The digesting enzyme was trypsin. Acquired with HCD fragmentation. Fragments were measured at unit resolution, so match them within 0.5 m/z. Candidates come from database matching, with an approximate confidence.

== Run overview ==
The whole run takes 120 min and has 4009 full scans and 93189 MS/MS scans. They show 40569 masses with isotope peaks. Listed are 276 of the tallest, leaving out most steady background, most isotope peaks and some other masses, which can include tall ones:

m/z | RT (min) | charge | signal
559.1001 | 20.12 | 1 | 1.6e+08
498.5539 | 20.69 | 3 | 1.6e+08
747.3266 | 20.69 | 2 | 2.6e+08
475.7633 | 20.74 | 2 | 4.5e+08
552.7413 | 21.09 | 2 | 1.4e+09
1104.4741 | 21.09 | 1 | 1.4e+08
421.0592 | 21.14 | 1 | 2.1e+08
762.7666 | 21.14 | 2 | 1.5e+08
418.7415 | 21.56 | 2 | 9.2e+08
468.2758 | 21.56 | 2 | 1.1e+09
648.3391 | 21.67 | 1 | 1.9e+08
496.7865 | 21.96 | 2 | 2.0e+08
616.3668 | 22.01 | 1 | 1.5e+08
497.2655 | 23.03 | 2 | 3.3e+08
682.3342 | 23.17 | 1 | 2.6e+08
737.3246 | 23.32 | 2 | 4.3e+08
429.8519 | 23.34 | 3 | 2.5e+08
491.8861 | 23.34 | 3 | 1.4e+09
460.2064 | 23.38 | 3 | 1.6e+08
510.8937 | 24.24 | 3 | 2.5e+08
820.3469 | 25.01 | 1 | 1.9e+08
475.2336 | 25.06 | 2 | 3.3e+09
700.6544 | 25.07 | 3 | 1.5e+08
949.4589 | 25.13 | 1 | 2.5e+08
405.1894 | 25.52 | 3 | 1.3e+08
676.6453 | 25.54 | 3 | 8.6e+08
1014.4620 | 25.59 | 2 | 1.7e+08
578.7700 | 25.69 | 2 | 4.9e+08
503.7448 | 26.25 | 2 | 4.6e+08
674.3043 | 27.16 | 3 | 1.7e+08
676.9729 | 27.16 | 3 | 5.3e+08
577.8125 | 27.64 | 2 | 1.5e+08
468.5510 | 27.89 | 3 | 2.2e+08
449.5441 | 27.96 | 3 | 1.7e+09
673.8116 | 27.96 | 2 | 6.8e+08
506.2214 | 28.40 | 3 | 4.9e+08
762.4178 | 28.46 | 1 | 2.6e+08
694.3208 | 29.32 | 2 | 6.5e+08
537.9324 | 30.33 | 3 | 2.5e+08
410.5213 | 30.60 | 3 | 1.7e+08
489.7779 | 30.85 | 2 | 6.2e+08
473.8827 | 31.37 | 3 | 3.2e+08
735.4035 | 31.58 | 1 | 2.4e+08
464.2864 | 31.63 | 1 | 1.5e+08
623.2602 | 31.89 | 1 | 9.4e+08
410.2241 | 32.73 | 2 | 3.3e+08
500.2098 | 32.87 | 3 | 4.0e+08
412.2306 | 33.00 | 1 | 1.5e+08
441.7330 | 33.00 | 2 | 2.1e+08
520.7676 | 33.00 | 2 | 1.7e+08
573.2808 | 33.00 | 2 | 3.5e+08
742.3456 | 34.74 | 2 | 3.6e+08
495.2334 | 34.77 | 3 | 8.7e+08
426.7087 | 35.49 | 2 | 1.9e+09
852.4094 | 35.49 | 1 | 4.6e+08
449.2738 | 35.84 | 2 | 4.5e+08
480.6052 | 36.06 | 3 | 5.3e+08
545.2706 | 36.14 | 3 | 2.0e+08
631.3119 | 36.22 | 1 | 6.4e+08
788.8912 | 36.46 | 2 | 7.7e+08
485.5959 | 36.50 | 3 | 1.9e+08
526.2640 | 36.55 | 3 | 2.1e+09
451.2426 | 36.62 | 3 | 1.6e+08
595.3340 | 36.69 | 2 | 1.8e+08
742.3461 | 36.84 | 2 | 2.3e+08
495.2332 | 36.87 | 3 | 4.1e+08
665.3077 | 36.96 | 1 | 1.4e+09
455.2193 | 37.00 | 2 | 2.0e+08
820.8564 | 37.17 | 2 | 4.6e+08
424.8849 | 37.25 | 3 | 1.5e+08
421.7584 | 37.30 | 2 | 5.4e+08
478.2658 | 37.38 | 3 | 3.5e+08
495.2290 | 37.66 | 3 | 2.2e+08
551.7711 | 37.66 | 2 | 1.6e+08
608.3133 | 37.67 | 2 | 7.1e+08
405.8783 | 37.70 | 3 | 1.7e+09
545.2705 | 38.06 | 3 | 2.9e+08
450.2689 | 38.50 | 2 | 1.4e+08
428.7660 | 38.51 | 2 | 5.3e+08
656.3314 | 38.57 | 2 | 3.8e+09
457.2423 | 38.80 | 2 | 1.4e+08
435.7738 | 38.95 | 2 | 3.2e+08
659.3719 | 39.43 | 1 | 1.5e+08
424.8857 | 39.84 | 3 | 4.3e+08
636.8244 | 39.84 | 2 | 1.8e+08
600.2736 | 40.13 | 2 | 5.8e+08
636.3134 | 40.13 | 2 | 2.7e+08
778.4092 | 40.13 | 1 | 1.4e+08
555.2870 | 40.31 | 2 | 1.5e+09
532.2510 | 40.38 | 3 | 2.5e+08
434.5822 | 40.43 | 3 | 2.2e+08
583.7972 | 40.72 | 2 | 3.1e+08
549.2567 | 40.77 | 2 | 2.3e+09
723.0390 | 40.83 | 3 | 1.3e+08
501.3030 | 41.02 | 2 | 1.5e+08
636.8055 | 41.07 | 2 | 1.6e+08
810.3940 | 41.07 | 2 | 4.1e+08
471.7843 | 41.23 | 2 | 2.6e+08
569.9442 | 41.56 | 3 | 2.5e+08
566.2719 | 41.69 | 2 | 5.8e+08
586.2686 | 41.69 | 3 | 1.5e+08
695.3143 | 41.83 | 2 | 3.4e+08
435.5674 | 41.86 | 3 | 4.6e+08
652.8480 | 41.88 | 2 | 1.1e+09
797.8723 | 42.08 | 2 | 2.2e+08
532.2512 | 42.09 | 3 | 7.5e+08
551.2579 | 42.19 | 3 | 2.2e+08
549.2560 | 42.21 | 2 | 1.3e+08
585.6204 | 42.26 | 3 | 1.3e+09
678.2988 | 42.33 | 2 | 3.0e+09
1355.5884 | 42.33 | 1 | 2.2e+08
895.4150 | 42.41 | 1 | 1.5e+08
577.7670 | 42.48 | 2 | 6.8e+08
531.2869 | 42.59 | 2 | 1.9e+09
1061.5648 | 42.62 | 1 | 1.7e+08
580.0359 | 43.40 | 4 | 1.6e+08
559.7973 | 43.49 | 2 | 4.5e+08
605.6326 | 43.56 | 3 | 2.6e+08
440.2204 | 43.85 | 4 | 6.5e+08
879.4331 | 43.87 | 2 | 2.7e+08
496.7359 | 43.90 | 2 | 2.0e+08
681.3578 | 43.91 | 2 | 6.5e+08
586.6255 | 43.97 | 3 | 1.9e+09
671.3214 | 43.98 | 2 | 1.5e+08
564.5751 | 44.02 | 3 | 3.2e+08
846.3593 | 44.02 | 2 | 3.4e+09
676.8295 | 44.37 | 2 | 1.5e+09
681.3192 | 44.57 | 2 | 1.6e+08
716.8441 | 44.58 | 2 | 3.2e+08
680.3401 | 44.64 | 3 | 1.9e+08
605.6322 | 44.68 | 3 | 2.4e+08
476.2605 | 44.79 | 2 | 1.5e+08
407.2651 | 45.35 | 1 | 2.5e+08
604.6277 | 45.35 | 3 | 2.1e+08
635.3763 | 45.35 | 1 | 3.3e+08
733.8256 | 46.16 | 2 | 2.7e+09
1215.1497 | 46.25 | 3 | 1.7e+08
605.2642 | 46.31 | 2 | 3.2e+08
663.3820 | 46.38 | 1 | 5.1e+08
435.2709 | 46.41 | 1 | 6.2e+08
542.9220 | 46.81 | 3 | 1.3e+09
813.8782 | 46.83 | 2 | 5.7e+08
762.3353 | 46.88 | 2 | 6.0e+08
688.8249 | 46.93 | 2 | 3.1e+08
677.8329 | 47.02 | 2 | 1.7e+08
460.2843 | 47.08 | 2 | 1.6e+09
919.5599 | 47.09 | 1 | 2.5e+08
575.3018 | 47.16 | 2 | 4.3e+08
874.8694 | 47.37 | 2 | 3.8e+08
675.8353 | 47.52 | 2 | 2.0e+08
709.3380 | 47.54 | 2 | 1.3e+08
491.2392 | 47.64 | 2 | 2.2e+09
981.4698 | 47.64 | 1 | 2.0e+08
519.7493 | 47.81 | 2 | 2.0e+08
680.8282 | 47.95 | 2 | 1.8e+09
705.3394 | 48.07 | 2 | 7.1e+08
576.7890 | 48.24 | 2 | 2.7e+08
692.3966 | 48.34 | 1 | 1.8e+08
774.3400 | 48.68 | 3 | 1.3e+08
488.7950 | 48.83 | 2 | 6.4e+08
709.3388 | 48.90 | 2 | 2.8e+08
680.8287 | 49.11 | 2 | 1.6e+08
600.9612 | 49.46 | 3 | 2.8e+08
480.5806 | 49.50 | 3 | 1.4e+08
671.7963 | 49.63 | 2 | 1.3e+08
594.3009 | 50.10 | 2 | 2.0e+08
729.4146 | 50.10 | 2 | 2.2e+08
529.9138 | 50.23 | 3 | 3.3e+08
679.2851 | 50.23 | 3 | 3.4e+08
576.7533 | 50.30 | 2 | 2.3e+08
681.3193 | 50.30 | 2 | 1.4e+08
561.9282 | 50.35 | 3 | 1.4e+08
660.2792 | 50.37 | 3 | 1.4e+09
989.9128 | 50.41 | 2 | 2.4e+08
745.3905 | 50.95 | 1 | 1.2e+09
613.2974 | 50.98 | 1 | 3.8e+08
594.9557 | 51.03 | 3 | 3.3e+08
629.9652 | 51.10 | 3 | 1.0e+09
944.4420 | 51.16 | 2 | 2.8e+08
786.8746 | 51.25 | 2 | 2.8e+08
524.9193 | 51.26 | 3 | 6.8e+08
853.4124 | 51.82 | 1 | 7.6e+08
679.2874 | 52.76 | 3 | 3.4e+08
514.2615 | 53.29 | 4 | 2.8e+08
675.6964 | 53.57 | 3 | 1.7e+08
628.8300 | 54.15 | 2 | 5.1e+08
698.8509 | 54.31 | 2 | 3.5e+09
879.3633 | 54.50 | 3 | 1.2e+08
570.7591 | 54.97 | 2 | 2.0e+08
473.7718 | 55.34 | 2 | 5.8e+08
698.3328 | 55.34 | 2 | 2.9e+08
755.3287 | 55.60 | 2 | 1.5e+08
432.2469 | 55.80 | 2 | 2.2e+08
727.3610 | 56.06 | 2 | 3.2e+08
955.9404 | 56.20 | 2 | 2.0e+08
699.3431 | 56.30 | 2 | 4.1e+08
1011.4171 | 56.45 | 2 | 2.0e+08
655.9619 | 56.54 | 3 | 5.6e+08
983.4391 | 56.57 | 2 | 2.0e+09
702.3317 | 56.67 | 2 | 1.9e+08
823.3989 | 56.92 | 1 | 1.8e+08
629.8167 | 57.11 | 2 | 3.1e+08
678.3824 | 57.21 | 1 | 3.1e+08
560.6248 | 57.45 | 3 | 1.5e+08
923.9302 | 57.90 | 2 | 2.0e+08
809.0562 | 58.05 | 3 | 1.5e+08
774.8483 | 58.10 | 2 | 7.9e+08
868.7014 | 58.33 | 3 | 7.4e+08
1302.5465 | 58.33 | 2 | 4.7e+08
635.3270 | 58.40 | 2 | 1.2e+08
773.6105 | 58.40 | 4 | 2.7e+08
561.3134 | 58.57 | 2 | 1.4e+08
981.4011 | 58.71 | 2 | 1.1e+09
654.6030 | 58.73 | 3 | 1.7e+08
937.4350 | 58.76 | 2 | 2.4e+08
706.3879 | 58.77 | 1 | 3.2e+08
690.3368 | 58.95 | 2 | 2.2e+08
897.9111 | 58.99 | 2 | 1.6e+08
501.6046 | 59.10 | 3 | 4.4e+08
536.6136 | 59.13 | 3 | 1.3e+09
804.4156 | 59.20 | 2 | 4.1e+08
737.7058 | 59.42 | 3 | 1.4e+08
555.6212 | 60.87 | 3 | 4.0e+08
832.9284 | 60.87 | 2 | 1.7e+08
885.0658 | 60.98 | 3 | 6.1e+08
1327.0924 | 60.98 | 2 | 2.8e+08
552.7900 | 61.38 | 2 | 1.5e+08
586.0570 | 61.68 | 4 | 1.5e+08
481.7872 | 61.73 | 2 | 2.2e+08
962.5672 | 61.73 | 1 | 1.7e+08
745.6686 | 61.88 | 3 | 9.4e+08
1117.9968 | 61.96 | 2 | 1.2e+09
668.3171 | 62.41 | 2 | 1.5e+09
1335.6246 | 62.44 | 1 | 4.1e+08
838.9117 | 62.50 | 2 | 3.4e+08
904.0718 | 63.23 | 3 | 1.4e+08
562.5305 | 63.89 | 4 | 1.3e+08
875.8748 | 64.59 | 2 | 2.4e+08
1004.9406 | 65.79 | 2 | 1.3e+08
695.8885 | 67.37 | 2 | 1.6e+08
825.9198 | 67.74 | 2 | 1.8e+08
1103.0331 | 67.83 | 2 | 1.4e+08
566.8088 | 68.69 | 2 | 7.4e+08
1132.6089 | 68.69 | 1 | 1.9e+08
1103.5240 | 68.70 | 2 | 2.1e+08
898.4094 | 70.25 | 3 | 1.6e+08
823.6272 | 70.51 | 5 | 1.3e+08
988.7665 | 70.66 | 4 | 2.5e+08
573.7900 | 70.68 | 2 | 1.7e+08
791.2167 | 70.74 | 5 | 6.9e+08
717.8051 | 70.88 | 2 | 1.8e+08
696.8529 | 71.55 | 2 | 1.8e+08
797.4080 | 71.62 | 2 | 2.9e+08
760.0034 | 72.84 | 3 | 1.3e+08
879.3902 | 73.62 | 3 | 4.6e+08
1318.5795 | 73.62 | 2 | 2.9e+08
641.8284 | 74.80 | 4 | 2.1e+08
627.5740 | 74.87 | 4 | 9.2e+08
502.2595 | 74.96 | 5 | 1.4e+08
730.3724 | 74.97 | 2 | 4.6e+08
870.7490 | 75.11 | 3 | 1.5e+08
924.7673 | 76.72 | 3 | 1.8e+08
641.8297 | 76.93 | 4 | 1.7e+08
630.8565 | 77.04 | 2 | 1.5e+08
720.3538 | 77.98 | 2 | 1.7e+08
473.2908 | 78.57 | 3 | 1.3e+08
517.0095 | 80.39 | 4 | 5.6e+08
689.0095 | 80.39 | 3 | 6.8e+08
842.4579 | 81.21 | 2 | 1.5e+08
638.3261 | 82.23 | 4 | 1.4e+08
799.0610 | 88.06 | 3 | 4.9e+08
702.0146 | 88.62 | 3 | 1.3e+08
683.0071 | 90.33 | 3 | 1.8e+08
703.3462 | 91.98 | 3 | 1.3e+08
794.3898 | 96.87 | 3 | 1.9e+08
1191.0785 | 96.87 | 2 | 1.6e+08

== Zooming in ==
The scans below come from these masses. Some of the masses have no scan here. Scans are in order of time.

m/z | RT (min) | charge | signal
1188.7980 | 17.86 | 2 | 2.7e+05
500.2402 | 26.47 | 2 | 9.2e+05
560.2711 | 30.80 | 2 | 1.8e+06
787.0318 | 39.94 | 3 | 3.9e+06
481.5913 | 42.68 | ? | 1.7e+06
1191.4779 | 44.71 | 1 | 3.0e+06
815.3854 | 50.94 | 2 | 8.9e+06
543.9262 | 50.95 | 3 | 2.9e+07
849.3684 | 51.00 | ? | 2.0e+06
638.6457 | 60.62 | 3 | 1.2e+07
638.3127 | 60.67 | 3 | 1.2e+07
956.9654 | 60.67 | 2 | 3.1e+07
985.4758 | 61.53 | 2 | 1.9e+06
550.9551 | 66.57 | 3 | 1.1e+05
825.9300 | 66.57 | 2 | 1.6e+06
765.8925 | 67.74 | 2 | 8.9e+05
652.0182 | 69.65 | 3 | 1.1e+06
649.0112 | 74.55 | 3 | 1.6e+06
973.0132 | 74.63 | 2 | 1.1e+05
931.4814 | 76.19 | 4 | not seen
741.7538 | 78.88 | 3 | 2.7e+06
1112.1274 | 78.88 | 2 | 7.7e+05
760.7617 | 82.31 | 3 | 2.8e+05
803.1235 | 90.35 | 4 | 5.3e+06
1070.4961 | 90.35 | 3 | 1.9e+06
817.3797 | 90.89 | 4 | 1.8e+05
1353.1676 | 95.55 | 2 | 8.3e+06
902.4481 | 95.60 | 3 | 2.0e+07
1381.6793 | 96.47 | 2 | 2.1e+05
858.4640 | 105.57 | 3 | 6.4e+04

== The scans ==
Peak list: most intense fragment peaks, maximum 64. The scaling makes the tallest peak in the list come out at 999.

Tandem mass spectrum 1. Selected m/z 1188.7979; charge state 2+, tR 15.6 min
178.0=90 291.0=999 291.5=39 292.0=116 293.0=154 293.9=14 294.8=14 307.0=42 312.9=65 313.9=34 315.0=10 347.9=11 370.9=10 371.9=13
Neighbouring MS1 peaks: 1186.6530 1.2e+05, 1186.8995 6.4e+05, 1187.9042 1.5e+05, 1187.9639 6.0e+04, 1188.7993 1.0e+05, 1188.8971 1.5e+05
Proposed sequence: no confident match

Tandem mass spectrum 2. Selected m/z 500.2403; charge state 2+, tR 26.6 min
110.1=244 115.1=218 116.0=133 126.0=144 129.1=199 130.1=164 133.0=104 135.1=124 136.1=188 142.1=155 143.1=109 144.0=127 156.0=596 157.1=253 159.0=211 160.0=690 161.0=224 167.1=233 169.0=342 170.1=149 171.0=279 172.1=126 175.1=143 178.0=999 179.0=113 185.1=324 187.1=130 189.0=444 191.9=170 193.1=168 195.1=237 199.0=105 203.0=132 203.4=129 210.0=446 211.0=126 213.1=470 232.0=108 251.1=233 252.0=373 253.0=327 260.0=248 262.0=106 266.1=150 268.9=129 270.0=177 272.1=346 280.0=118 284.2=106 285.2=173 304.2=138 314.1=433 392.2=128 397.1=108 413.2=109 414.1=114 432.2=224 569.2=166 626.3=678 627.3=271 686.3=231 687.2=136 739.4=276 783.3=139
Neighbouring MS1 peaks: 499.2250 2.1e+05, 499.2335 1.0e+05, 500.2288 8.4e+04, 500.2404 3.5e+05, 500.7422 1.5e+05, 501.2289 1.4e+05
Proposed sequence: ESPSVSVTGH 0.99
Peak labels:
110.1 imm. H
156.0 y1
189.0 a2
199.0 b2-H2O
213.1 y2
314.1 y3 or b3
392.2 y8²⁺
413.2 y4
569.2 b6-H2O
686.3 y7 or b7
783.3 y8

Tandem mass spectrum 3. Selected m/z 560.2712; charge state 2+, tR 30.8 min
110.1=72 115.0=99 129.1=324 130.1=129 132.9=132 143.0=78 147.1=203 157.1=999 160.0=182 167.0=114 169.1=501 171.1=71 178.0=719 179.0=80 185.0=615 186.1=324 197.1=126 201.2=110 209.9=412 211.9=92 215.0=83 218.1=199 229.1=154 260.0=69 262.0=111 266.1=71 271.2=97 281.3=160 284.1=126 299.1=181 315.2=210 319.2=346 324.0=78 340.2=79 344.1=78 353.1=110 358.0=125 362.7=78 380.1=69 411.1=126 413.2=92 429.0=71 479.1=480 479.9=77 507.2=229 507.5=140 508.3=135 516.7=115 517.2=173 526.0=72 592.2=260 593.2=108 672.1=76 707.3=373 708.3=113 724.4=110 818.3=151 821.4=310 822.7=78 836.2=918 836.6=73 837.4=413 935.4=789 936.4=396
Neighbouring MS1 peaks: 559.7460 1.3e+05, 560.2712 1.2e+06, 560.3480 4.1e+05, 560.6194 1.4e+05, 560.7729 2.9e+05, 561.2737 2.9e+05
Proposed sequence: SPVEDIC(cam)TAK 0.99
Peak labels:
129.1 y1-H2O
147.1 y1
157.1 a2
167.0 b2-H2O
185.0 b2
218.1 y2
266.1 b3-H2O
284.1 b3
319.2 y3
413.2 b4
479.1 y4
516.7 y9²⁺
592.2 y5
593.2 y5 iso1
707.3 y6
708.3 y6 iso1
818.3 y7-H2O
836.2 y7
935.4 y8
936.4 y8 iso1

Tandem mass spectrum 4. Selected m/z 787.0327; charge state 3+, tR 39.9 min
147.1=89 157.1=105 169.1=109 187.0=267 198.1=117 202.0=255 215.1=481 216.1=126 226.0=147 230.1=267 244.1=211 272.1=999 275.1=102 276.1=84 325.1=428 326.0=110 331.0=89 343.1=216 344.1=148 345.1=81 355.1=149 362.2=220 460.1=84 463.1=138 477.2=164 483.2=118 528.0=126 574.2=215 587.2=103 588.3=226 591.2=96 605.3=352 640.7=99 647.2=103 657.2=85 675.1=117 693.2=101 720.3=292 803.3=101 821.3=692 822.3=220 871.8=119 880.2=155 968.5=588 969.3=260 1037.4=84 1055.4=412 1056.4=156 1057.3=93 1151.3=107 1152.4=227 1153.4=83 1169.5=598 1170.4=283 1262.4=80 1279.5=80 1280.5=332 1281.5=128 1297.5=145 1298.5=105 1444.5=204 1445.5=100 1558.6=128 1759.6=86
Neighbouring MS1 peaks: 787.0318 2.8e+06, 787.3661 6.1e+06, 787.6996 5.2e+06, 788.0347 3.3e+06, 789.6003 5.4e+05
Proposed sequence: VDGVTQNSNFQNSFTDQDSKK 0.99
Peak labels:
147.1 y1
187.0 a2
215.1 b2
244.1 a3
272.1 b3
275.1 y2
343.1 a4
362.2 y3
477.2 y4
588.3 y5-NH3
605.3 y5
720.3 y6
803.3 y7-H2O
821.3 y7
822.3 y7 iso1
880.2 y15²⁺
968.5 y8
969.3 y8 iso1
1037.4 y9-H2O
1055.4 y9
1056.4 y9 iso1
1152.4 y10-NH3
1153.4 y10-NH3 iso1
1169.5 y10
1170.4 y10 iso1
1279.5 y11-H2O
1280.5 y11-NH3
1281.5 y11-NH3 iso1
1297.5 y11
1298.5 y11 iso1
1444.5 y12
1445.5 y12 iso1
1558.6 y13
1759.6 y15

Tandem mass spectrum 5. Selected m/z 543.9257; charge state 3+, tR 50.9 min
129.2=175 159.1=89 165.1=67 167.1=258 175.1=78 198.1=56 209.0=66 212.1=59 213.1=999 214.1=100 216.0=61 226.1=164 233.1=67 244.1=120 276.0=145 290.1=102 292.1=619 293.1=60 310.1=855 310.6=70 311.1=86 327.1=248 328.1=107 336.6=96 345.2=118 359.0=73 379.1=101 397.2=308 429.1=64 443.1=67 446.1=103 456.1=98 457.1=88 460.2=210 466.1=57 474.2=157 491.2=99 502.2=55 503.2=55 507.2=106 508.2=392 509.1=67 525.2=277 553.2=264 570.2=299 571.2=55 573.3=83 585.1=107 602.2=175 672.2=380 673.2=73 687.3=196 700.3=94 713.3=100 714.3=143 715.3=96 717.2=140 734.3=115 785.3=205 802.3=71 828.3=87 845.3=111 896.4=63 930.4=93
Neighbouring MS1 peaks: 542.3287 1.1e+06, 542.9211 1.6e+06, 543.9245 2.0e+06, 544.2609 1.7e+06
Proposed sequence: DKPDNFQLFQSPHG 0.99
Peak labels:
213.1 y2
216.0 a2
226.1 b2-H2O
244.1 b2
292.1 y3-H2O
310.1 y3
336.6 y6²⁺
359.0 b6²⁺
379.1 y4-H2O
397.2 y4
456.1 b4
507.2 y5-H2O
508.2 y5-NH3
509.1 y5-NH3 iso1
525.2 y5
553.2 b5-NH3 or b9²⁺
570.2 b5
571.2 b5 iso1
672.2 y6
673.2 y6 iso1
700.3 b6-NH3 or b12-H2O²⁺
717.2 b6
785.3 y7
845.3 b7
896.4 y8-NH3

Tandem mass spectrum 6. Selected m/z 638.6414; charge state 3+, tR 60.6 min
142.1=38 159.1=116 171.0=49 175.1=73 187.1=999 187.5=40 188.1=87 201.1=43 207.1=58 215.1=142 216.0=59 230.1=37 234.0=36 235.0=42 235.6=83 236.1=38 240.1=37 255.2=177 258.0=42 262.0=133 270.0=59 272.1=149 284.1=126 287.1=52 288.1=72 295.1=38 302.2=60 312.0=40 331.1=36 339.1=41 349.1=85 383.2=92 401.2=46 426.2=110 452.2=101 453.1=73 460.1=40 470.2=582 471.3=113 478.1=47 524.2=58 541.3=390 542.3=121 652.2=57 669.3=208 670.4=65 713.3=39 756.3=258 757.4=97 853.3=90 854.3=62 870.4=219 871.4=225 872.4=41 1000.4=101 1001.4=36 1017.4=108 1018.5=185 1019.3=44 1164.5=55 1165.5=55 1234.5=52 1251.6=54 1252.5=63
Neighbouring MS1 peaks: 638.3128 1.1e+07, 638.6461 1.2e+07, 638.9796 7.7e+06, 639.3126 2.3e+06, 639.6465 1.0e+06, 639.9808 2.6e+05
Proposed sequence: TISVTC(cam)SFFN(deam)SQAPTPR 0.90
Peak labels:
175.1 y1
187.1 a2
215.1 b2
235.6 y4²⁺
255.2 y2-NH3
272.1 y2
284.1 b3-H2O
302.2 b3
383.2 b4-H2O
401.2 b4
452.2 y4-H2O
470.2 y4
471.3 y4 iso1
524.2 y5-NH3
541.3 y5
542.3 y5 iso1
669.3 y6
670.4 y6 iso1
756.3 y7
853.3 y8-H2O
870.4 b16²⁺
871.4 y8
872.4 y8 iso1
1000.4 y9-H2O
1018.5 y9
1019.3 y9 iso1
1165.5 y10
1252.5 y11

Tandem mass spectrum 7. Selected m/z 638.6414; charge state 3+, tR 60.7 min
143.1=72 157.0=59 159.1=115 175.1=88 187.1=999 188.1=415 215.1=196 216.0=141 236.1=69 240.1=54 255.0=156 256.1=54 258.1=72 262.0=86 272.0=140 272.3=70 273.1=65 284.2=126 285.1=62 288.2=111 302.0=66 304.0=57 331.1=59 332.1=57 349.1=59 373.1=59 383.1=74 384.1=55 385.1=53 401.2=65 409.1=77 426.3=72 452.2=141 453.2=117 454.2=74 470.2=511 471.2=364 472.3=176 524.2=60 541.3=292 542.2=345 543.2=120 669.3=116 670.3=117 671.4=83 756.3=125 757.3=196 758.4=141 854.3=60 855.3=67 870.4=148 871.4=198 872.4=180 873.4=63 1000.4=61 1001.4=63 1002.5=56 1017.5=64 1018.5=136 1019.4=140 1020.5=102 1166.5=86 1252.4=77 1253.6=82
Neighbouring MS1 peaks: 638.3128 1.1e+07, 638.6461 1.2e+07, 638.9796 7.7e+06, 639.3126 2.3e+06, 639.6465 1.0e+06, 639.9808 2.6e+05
Same precursor as scan 6 and at about the same time. Shared peaks include scan 6's y2, y4, y5, y6, y7, y8, y9 and y11.
Proposed sequence: TISVTC(cam)SFFN(deam)SQAPTPR 0.85; alternatively TISVTC(cam)SFFNSQ(deam)APTPR 0.15
Peak labels for the leading candidate:
157.0 y1-H2O
175.1 y1
187.1 a2 or y3²⁺
215.1 b2
255.0 y2-NH3
272.0 y2
284.2 b3-H2O
302.0 b3
373.1 y3
383.1 b4-H2O
401.2 b4
452.2 y4-H2O
470.2 y4
524.2 y5-NH3
541.3 y5
669.3 y6
756.3 y7
757.3 y13²⁺
854.3 y8-NH3
870.4 b16²⁺
871.4 y8
1000.4 y9-H2O
1018.5 y9
1252.4 y11

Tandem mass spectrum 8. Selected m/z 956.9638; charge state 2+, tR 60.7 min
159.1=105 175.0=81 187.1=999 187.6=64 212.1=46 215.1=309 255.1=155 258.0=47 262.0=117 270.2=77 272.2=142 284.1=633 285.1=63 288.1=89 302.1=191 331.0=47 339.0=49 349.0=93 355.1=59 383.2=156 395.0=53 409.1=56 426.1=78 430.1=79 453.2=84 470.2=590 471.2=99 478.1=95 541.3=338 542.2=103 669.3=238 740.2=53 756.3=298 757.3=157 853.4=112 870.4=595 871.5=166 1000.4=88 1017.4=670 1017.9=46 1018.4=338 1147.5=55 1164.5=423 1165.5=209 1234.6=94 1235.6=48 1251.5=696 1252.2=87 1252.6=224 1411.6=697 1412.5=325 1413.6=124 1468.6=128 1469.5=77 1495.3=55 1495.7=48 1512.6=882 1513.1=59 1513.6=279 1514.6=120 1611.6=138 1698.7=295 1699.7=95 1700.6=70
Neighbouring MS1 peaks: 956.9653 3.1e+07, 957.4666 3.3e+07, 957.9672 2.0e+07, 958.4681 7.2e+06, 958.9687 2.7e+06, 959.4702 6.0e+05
Against scan 6, this peptide measures about 0.99 Da lighter. The peaks in common include scan 6's b2, b3, y1, y2, y4, y5, y6 and y7.
Proposed sequence: TISVTC(cam)SFFNSQAPTPR 0.99
Peak labels:
175.0 y1
187.1 a2
215.1 b2
255.1 y2-NH3
272.2 y2
284.1 b3-H2O
302.1 b3
355.1 y3-H2O
383.2 b4-H2O
453.2 y4-NH3
470.2 y4
471.2 y4 iso1
541.3 y5
542.2 y5 iso1
669.3 y6
756.3 y7
757.3 y7 iso1
853.4 y8-NH3
870.4 y8
871.5 y8 iso1
1000.4 y9-NH3
1017.4 y9
1147.5 y10-NH3
1164.5 y10
1165.5 y10 iso1
1251.5 y11
1411.6 y12
1412.5 y12 iso1
1495.7 y13-NH3
1512.6 y13
1611.6 y14
1698.7 y15
1699.7 y15 iso1

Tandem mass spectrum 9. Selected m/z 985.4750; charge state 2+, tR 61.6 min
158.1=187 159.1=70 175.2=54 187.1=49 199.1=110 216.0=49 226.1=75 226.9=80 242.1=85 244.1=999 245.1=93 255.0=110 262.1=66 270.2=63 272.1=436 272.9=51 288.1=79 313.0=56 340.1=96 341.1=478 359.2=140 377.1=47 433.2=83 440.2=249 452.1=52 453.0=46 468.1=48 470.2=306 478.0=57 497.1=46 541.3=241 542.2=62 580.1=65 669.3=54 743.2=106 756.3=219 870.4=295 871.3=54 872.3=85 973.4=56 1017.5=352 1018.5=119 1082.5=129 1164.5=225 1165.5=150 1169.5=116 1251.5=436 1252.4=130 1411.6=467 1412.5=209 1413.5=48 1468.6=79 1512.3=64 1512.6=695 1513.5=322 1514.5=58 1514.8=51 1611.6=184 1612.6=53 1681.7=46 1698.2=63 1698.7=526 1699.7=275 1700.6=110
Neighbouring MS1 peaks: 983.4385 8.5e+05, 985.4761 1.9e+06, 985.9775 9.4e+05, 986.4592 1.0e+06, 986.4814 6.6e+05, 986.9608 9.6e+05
Relative to scan 8, this peptide measures about 57.02 Da heavier. Recurring here: scan 8's y8, y9, y10, y11, y12, y13, y14 and y15. Moved by the same mass: that scan's b3 to 359.2.
Proposed sequence: (cam)-TISVTC(cam)SFFNSQAPTPR 0.80
Peak labels:
158.1 y1-NH3
175.2 y1
244.1 a2
255.0 y2-NH3 or b2-NH3
272.1 y2 or b2
341.1 b3-H2O
359.2 b3
440.2 b4-H2O
470.2 y4
541.3 y5 or b5-H2O
669.3 y6
756.3 y7
870.4 y8
871.3 y8 iso1
1017.5 y9
1018.5 y9 iso1
1082.5 b9-H2O
1164.5 y10
1165.5 y10 iso1
1251.5 y11
1252.4 y11 iso1
1411.6 y12
1412.5 y12 iso1
1512.6 y13
1513.5 y13 iso1
1611.6 y14
1612.6 y14 iso1
1698.7 y15
1699.7 y15 iso1

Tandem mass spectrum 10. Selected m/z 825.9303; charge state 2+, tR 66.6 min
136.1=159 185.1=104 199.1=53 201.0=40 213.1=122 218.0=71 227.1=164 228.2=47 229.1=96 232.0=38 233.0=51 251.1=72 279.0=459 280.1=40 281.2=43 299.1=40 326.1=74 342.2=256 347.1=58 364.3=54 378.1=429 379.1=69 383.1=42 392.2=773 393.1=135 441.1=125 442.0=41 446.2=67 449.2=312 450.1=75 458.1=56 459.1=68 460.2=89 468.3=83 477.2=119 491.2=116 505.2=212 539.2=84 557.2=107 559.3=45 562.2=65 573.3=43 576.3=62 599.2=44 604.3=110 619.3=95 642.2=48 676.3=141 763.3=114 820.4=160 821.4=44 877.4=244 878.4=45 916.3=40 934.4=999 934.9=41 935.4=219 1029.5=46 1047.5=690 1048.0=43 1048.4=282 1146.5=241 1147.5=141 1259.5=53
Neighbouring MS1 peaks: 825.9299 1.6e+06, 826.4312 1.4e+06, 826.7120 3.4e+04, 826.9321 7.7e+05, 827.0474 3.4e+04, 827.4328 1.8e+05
Proposed sequence: YDLLVIGGGSGGLAC(cam)AK 0.99
Peak labels:
201.0 y2-NH3
218.0 y2
251.1 a2
279.0 b2
364.3 a3
378.1 y3
379.1 y3 iso1
392.2 b3
393.1 b3 iso1
449.2 y4
450.1 y4 iso1
477.2 a4
505.2 b4
562.2 y5
576.3 a5
604.3 b5
619.3 y6
676.3 y7
763.3 y8
820.4 y9
821.4 y9 iso1
877.4 y10
878.4 y10 iso1
916.3 y11-H2O
934.4 y11
1029.5 y12-H2O
1047.5 y12
1146.5 y13
1147.5 y13 iso1
1259.5 y14

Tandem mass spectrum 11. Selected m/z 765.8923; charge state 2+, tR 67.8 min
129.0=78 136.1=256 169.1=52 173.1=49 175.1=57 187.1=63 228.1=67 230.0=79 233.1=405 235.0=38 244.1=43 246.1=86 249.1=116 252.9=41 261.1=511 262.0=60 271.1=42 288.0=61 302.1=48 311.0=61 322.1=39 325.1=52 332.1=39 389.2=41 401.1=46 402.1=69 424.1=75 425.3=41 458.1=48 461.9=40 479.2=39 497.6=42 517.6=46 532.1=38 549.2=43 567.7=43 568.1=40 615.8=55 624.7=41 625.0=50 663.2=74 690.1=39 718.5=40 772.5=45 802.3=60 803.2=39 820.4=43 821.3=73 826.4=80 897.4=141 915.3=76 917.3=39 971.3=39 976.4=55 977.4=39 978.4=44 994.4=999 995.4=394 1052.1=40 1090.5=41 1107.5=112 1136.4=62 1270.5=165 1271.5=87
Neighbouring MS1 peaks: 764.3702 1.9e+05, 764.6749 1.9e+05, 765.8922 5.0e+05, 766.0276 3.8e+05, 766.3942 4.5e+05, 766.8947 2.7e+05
Proposed sequence: IFYLPAYNC(cam)TLR 0.99
Peak labels:
136.1 imm. Y
175.1 y1
233.1 a2
261.1 b2
271.1 y2-NH3
389.2 y3
424.1 b3
532.1 y4-NH3
549.2 y4
663.2 y5
826.4 y6
897.4 y7
976.4 y8-H2O
994.4 y8
995.4 y8 iso1
1090.5 y9-NH3
1107.5 y9
1270.5 y10
1271.5 y10 iso1

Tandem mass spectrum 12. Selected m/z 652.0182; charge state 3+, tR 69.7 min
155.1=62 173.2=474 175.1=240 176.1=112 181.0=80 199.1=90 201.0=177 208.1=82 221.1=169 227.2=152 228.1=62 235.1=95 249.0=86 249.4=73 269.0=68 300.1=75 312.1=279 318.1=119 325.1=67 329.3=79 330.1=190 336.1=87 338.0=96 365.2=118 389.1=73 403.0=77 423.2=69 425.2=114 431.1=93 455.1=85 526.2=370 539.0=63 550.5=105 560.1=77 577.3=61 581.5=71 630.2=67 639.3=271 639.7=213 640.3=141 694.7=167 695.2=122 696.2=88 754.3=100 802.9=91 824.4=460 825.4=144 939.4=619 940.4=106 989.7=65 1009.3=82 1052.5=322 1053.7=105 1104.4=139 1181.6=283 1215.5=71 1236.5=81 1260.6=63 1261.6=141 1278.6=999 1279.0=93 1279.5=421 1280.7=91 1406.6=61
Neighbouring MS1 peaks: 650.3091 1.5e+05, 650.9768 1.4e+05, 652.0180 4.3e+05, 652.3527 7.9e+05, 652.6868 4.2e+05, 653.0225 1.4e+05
Proposed sequence: VTFSLQPELDANLTIHR 0.99
Peak labels:
173.2 a2
175.1 y1
201.0 b2
312.1 y2
330.1 b3-H2O
425.2 y3
526.2 y4
639.3 y5
639.7 y11²⁺
824.4 y7
825.4 y7 iso1
939.4 y8
940.4 y8 iso1
1052.5 y9
1053.7 y9 iso1
1181.6 y10
1260.6 y11-H2O
1261.6 y11-NH3
1278.6 y11
1406.6 y12

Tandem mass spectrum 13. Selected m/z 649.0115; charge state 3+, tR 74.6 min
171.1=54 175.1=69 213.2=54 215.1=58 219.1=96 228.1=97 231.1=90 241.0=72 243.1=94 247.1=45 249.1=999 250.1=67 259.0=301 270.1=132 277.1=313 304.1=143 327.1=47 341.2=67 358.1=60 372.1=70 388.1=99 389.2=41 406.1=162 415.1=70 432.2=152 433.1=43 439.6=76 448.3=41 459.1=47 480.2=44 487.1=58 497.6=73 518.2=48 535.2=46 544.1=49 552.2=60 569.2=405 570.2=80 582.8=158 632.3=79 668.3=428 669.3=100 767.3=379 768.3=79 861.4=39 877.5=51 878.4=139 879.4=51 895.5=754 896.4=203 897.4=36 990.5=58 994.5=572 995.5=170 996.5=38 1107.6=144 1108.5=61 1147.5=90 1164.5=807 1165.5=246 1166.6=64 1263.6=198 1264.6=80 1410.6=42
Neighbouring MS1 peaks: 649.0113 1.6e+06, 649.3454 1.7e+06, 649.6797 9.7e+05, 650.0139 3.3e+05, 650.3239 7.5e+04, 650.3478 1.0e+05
Proposed sequence: YLEEFVGLVQVVHQER 0.99
Peak labels:
175.1 y1
249.1 a2
259.0 b2-H2O
277.1 b2
304.1 y2
388.1 b3-H2O
406.1 b3
415.1 y3-NH3
432.2 y3
433.1 y3 iso1
448.3 y7²⁺
497.6 y8²⁺
535.2 b4
552.2 y4-NH3
569.2 y4
570.2 y4 iso1
582.8 y10²⁺
632.3 y11²⁺
668.3 y5
669.3 y5 iso1
767.3 y6
768.3 y6 iso1
878.4 y7-NH3
879.4 y7-NH3 iso1
895.5 y7
896.4 y7 iso1
994.5 y8
995.5 y8 iso1
1107.6 y9
1108.5 y9 iso1
1147.5 y10-NH3
1164.5 y10
1165.5 y10 iso1
1263.6 y11
1264.6 y11 iso1

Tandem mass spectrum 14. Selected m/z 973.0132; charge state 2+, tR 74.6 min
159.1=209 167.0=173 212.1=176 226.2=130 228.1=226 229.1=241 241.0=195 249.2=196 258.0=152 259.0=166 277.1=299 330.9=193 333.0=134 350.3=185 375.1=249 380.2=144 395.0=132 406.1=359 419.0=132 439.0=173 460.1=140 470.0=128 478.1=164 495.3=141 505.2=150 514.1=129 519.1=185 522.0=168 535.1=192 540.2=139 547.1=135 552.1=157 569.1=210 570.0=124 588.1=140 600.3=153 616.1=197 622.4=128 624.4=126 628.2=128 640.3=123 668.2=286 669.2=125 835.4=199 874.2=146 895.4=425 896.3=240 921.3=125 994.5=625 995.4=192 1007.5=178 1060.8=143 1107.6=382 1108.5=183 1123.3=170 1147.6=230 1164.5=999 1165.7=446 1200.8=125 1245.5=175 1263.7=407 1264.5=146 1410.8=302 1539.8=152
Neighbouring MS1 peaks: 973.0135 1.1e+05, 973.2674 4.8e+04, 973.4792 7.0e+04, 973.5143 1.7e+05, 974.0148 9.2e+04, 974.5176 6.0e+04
The same neutral mass as scan 13, in a different charge state and at about the same time. The peaks in common include scan 13's b4, y4, y5, y7, y8, y9, y10 and y11.
Proposed sequence: YLEEFVGLVQVVHQER 0.99
Peak labels:
259.0 b2-H2O
277.1 b2
406.1 b3
535.1 b4
569.1 y4
668.2 y5
669.2 y5 iso1
895.4 y7
896.3 y7 iso1
994.5 y8
995.4 y8 iso1
1107.6 y9
1108.5 y9 iso1
1147.6 y10-NH3
1164.5 y10
1165.7 y10 iso1
1263.7 y11
1264.5 y11 iso1
1410.8 y12
1539.8 y13

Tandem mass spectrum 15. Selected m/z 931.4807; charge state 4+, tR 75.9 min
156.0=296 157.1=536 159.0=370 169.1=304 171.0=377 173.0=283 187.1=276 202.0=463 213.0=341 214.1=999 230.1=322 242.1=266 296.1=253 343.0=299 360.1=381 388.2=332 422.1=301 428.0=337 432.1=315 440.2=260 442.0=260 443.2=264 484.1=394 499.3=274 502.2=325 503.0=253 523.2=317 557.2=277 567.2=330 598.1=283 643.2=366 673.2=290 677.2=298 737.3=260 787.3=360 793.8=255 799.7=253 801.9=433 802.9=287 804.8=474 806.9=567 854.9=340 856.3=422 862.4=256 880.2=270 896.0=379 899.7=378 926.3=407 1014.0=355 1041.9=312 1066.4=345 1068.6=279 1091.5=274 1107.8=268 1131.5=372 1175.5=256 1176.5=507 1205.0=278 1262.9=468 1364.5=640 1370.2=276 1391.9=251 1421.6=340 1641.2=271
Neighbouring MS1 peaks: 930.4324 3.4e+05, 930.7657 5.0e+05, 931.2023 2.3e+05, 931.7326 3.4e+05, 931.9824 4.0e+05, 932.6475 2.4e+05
Proposed sequence: AISNNEADAVTLDGGLVYEAGLKPNNLKPVVAEFHG 0.90
Peak labels:
157.1 a2
213.0 y2
360.1 y3
880.2 y25³⁺
896.0 y17²⁺
1041.9 y19²⁺
1091.5 y20²⁺
1176.5 y22²⁺
1205.0 y23²⁺
1262.9 y24²⁺
1370.2 y26²⁺
1421.6 y13

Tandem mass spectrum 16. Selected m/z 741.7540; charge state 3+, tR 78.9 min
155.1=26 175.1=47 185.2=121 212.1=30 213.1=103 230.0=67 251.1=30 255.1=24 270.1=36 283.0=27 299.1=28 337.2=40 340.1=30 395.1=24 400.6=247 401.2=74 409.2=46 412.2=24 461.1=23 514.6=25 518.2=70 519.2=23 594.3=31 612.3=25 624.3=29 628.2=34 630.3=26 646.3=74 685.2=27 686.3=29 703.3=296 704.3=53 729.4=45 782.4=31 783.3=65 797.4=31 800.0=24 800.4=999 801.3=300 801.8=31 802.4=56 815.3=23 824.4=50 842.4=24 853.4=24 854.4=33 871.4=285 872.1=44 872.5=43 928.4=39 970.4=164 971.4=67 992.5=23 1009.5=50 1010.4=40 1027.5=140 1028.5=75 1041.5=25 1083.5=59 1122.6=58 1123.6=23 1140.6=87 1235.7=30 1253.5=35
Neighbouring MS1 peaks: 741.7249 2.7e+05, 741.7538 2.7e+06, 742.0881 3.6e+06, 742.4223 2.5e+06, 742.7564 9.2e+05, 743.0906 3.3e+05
Proposed sequence: VLSSLQTIQGLLVAPGGAGSQAR 0.99
Peak labels:
175.1 y1
185.2 a2
213.1 b2
400.6 y9²⁺
461.1 y4
518.2 y5
519.2 y5 iso1
646.3 y7
685.2 y8-H2O
686.3 y8-NH3
703.3 y8
704.3 y8 iso1
729.4 b7
782.4 y9-H2O
783.3 y9-NH3
800.4 y9
801.3 y9 iso1
824.4 b8-H2O
842.4 b8
854.4 y10-NH3
871.4 y10
970.4 y11 or b9
1009.5 b10-H2O
1010.4 b10-H2O iso1
1027.5 b10
1028.5 b10 iso1
1083.5 y12
1122.6 b11-H2O
1140.6 b11

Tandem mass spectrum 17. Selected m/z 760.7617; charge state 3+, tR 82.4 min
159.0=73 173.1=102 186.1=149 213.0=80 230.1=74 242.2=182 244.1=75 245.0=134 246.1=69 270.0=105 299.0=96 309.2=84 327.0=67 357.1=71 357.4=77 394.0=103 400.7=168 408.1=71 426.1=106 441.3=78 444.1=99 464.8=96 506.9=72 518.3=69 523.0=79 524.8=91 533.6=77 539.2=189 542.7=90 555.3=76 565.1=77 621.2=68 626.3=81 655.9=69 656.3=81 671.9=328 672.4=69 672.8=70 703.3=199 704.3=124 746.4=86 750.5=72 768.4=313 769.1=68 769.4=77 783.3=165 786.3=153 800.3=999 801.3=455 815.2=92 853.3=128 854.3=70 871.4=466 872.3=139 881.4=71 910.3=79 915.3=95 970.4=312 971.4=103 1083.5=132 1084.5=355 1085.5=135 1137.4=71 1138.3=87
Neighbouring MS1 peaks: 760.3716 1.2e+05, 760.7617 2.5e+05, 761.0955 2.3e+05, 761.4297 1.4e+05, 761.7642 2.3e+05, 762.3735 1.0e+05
Compared with scan 16, this peptide measures about 57.02 Da heavier. Shared peaks include that scan's y8, y9, y9²⁺, y10 and y12. Shifted by that mass: that scan's b2 to 270.0, b7 to 786.3, b10 to 1084.5.
Proposed sequence: (cam)-VLSSLQTIQGLLVAPGGAGSQAR 0.60
Peak labels:
242.2 a2
270.0 b2
400.7 y9²⁺
426.1 b4-H2O
444.1 b4
539.2 b5-H2O
542.7 y12²⁺ or b10²⁺
656.3 b12²⁺
703.3 y8
768.4 b7-H2O
783.3 y9-NH3
786.3 b7
800.3 y9
801.3 y9 iso1
853.3 y10-H2O or y18-H2O²⁺
871.4 y10
872.3 y10 iso1
881.4 b8-H2O
970.4 y11
971.4 y11 iso1
1083.5 y12
1084.5 b10
1085.5 b10 iso1

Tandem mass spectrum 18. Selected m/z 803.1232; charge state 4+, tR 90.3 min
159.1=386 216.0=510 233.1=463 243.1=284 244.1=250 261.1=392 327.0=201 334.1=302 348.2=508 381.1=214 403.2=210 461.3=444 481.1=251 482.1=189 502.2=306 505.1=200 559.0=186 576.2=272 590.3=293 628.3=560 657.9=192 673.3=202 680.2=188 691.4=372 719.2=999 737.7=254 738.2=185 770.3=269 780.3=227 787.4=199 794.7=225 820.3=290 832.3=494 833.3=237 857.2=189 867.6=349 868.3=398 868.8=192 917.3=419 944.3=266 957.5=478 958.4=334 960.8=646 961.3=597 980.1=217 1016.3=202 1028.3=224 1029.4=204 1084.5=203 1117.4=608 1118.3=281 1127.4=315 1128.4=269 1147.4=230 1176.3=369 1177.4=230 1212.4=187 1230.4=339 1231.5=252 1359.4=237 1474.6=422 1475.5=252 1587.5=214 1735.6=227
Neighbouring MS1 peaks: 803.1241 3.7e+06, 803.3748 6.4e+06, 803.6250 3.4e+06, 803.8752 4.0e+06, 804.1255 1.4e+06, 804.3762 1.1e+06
Proposed sequence: KNSGDGC(cam)LESQLSVFLDEIC(cam)HETELSNK 0.99
Peak labels:
243.1 b2
261.1 y2
348.2 y3
461.3 y4
481.1 b9²⁺
502.2 b5
590.3 y5
673.3 y6-H2O
691.4 y6
719.2 b7
737.7 y12²⁺
820.3 y7
832.3 b8
833.3 b8 iso1
868.3 b16²⁺ or y14²⁺
917.3 y15²⁺ or b24³⁺
944.3 b9-NH3
957.5 y8
958.4 y8 iso1
960.8 y16²⁺ or y25³⁺
961.3 b9
1117.4 y9
1118.3 y9 iso1
1127.4 b20²⁺
1176.3 b11
1177.4 b11 iso1
1212.4 y10-H2O
1230.4 y10
1231.5 y10 iso1
1474.6 y12
1587.5 y13
1735.6 b16

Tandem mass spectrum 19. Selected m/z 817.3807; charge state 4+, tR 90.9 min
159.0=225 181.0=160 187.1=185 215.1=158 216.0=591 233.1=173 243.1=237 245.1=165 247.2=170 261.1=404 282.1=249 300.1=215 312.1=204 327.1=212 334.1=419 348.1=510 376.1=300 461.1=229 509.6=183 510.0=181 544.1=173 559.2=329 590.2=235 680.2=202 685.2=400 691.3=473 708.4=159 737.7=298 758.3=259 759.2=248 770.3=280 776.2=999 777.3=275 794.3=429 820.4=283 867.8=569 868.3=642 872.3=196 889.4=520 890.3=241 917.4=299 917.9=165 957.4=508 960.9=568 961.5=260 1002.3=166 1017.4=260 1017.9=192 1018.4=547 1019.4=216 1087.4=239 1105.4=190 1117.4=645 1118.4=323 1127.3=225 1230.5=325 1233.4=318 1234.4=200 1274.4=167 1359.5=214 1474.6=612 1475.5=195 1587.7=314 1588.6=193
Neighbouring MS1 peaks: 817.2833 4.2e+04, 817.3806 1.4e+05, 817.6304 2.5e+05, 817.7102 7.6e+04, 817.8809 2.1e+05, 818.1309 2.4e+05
Proposed sequence: K(cam)NSGDGC(cam)LESQLSVFLDEIC(cam)HETELSNK 0.30; alternatively (cam)-KNSGDGC(cam)LESQLSVFLDEIC(cam)HETELSNK 0.25; alternatively KNSGD(cam)GC(cam)LESQLSVFLDEIC(cam)HETELSNK 0.10
Peak labels for the leading candidate:
243.1 y2-H2O
261.1 y2
282.1 b2-H2O
300.1 b2
348.1 y3
461.1 y4
509.6 b9²⁺
559.2 b5
590.2 y5
680.2 y11²⁺
691.3 y6
737.7 y12²⁺
776.2 b7
777.3 b7 iso1
794.3 y13²⁺
820.4 y7
868.3 y14²⁺
872.3 b8-NH3
889.4 b8
890.3 b8 iso1
917.4 y15²⁺
957.4 y8
960.9 y16²⁺
1017.4 y17²⁺
1018.4 b9
1019.4 b9 iso1
1087.4 b10-H2O
1105.4 b10
1117.4 y9
1118.4 y9 iso1
1230.5 y10
1233.4 b11
1234.4 b11 iso1
1359.5 y11
1474.6 y12
1475.5 y12 iso1
1587.7 y13
1588.6 y13 iso1

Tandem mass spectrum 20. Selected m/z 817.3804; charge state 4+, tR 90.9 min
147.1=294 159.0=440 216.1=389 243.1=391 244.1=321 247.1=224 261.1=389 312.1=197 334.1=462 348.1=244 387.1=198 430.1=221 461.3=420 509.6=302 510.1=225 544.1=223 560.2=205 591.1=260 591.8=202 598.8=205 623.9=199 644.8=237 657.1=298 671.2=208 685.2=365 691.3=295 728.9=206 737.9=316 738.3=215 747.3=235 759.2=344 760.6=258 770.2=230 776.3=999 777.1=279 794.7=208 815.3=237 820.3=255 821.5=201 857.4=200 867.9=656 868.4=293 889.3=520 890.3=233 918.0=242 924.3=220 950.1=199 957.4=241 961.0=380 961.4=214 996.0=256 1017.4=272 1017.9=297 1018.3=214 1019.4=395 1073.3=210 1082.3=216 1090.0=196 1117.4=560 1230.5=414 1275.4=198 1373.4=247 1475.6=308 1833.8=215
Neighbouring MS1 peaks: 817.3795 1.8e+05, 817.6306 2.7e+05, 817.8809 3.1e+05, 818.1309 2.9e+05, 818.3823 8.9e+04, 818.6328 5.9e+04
Relative to scan 18, the neutral mass is about 57.03 Da heavier. The peaks in common include that scan's y3, y4, y6, y7, y8, y9, y10 and y12²⁺. Shifted by that mass, divided by the ion's charge: scan 18's b7 to 776.3, b8 to 889.3, b9²⁺ to 509.6.
Proposed sequence: (cam)-KNSGDGC(cam)LESQLSVFLDEIC(cam)HETELSNK 0.50; alternatively KNSGD(cam)GC(cam)LESQLSVFLDEIC(cam)HETELSNK 0.10; alternatively K(cam)NSGDGC(cam)LESQLSVFLDEIC(cam)HETELSNK 0.10
Peak labels for the leading candidate:
147.1 y1
243.1 y2-H2O
261.1 y2
348.1 y3
387.1 b3
461.3 y4
509.6 b9²⁺
691.3 y6
737.9 y12²⁺
759.2 b7-NH3
776.3 b7
820.3 y7
867.9 y14²⁺
889.3 b8
890.3 b8 iso1
957.4 y8
961.0 y16²⁺
1017.9 y17²⁺
1019.4 b18²⁺
1117.4 y9
1230.5 y10
1833.8 y15

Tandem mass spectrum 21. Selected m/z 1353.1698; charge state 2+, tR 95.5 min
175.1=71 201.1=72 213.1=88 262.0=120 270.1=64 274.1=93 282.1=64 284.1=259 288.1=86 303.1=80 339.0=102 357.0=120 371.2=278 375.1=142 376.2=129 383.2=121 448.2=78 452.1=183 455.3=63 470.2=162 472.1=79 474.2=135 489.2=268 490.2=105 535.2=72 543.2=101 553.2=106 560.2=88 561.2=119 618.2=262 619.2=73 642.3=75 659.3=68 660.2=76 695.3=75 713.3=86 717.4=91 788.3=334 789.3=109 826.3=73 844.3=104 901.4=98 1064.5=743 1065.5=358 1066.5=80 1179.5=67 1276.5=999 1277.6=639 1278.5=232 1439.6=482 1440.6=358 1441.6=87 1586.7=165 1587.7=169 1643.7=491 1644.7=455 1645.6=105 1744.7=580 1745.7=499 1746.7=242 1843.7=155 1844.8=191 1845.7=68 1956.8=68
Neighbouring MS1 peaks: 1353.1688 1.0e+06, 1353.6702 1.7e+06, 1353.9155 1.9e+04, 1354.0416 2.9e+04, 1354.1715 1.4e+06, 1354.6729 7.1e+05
Proposed sequence: STLSVTC(cam)LVTGFYPDYIAVEWQR 0.99
Peak labels:
175.1 y1
274.1 a3
284.1 b3-H2O
303.1 y2
371.2 b4-H2O
470.2 b5-H2O
472.1 y3-NH3
489.2 y3
490.2 y3 iso1
561.2 a6
618.2 y4
619.2 y4 iso1
717.4 y5
788.3 y6
789.3 y6 iso1
844.3 b8-H2O
901.4 y7
1064.5 y8
1065.5 y8 iso1
1179.5 y9
1276.5 y10
1277.6 y10 iso1
1439.6 y11
1440.6 y11 iso1
1586.7 y12
1587.7 y12 iso1
1643.7 y13
1644.7 y13 iso1
1744.7 y14
1745.7 y14 iso1
1843.7 y15
1844.8 y15 iso1
1956.8 y16

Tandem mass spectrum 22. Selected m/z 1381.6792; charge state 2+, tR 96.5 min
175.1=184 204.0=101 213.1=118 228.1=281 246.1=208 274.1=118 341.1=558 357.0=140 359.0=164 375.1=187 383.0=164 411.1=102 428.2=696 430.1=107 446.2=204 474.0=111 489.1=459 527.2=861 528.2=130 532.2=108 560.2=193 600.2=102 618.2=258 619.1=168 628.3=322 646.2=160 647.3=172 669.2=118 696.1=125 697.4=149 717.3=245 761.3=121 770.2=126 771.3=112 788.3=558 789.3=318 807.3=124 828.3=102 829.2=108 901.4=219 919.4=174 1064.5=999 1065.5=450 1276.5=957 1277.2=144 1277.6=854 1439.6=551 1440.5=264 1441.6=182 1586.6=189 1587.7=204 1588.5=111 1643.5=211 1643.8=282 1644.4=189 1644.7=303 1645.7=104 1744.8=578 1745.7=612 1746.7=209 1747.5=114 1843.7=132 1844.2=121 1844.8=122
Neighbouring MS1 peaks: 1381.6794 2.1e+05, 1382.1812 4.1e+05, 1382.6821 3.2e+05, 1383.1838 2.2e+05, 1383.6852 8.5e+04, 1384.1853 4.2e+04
Compared with scan 21, this peptide measures about 57.02 Da heavier. The peaks in common include that scan's y6, y7, y8, y10, y11, y12, y13 and y14.
Proposed sequence: (cam)-STLSVTC(cam)LVTGFYPDYIAVEWQR 0.70
Peak labels:
175.1 y1
228.1 b2-H2O
246.1 b2
341.1 b3-H2O
359.0 b3
428.2 b4-H2O
446.2 b4
489.1 y3
527.2 b5-H2O
528.2 b5-H2O iso1
600.2 y4-H2O
618.2 y4
628.3 b6-H2O
646.2 b6
717.3 y5
788.3 y6
789.3 y6 iso1
901.4 y7
919.4 b8
1064.5 y8
1065.5 y8 iso1
1276.5 y10
1439.6 y11
1440.5 y11 iso1
1586.6 y12
1587.7 y12 iso1
1643.8 y13
1744.8 y14
1745.7 y14 iso1
1843.7 y15 or b16-H2O

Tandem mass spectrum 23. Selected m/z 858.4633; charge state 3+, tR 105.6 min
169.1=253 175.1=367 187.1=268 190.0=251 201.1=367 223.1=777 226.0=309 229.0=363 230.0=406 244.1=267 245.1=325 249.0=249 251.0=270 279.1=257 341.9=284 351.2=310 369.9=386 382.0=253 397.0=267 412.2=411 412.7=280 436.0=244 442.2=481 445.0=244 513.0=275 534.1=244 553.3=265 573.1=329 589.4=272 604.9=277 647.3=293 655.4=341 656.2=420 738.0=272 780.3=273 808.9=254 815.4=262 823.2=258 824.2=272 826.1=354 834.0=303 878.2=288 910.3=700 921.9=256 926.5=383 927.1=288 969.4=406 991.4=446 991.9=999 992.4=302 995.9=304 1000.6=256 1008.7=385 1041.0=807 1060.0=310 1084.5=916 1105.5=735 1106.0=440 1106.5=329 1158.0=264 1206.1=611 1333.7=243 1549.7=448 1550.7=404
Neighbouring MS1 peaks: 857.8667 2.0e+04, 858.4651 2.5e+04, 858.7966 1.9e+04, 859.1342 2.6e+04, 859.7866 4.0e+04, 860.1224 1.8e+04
Proposed sequence: SYIEVYLRPLVNEASAIVFFSR 0.99
Peak labels:
175.1 y1
223.1 a2
244.1 y2-H2O
251.0 b2
279.1 y4²⁺
513.0 b8²⁺
655.4 y5
780.3 b13-NH3²⁺ or b13-H2O²⁺
815.4 b14-H2O²⁺
910.3 y16²⁺
926.5 y8
991.9 y17²⁺
1000.6 b18-H2O²⁺
1041.0 y18²⁺
1105.5 y19²⁺
1333.7 b11
1549.7 y14
1550.7 y14 iso1

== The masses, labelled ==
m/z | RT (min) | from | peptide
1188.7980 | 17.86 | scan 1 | unknown
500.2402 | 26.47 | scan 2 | ESPSVSVTGH
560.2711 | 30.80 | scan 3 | SPVEDIC(cam)TAK
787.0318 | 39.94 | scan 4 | VDGVTQNSNFQNSFTDQDSKK
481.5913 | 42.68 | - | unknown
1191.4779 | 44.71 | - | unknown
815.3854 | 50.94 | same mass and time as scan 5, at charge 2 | DKPDNFQLFQSPHG
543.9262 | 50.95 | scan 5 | DKPDNFQLFQSPHG
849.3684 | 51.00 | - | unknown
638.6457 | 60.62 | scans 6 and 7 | TISVTC(cam)SFFN(deam)SQAPTPR
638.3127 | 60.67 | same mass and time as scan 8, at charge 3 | TISVTC(cam)SFFNSQAPTPR
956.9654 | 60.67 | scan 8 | TISVTC(cam)SFFNSQAPTPR
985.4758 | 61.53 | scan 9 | (cam)-TISVTC(cam)SFFNSQAPTPR (uncertain)
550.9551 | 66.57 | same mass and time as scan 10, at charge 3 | YDLLVIGGGSGGLAC(cam)AK
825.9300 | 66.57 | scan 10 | YDLLVIGGGSGGLAC(cam)AK
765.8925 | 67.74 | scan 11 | IFYLPAYNC(cam)TLR
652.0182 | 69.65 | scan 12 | VTFSLQPELDANLTIHR
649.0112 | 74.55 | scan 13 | YLEEFVGLVQVVHQER
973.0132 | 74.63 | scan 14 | YLEEFVGLVQVVHQER
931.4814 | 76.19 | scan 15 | AISNNEADAVTLDGGLVYEAGLKPNNLKPVVAEFHG
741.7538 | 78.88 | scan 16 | VLSSLQTIQGLLVAPGGAGSQAR
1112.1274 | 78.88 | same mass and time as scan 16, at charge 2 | VLSSLQTIQGLLVAPGGAGSQAR
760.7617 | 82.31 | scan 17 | (cam)-VLSSLQTIQGLLVAPGGAGSQAR (uncertain)
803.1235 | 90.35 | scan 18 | KNSGDGC(cam)LESQLSVFLDEIC(cam)HETELSNK
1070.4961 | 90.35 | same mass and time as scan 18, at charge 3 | KNSGDGC(cam)LESQLSVFLDEIC(cam)HETELSNK
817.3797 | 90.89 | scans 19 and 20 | (cam)-KNSGDGC(cam)LESQLSVFLDEIC(cam)HETELSNK (uncertain)
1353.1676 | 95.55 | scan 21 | STLSVTC(cam)LVTGFYPDYIAVEWQR
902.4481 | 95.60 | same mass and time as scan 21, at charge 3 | STLSVTC(cam)LVTGFYPDYIAVEWQR
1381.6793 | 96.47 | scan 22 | (cam)-STLSVTC(cam)LVTGFYPDYIAVEWQR (uncertain)
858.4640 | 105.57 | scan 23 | SYIEVYLRPLVNEASAIVFFSR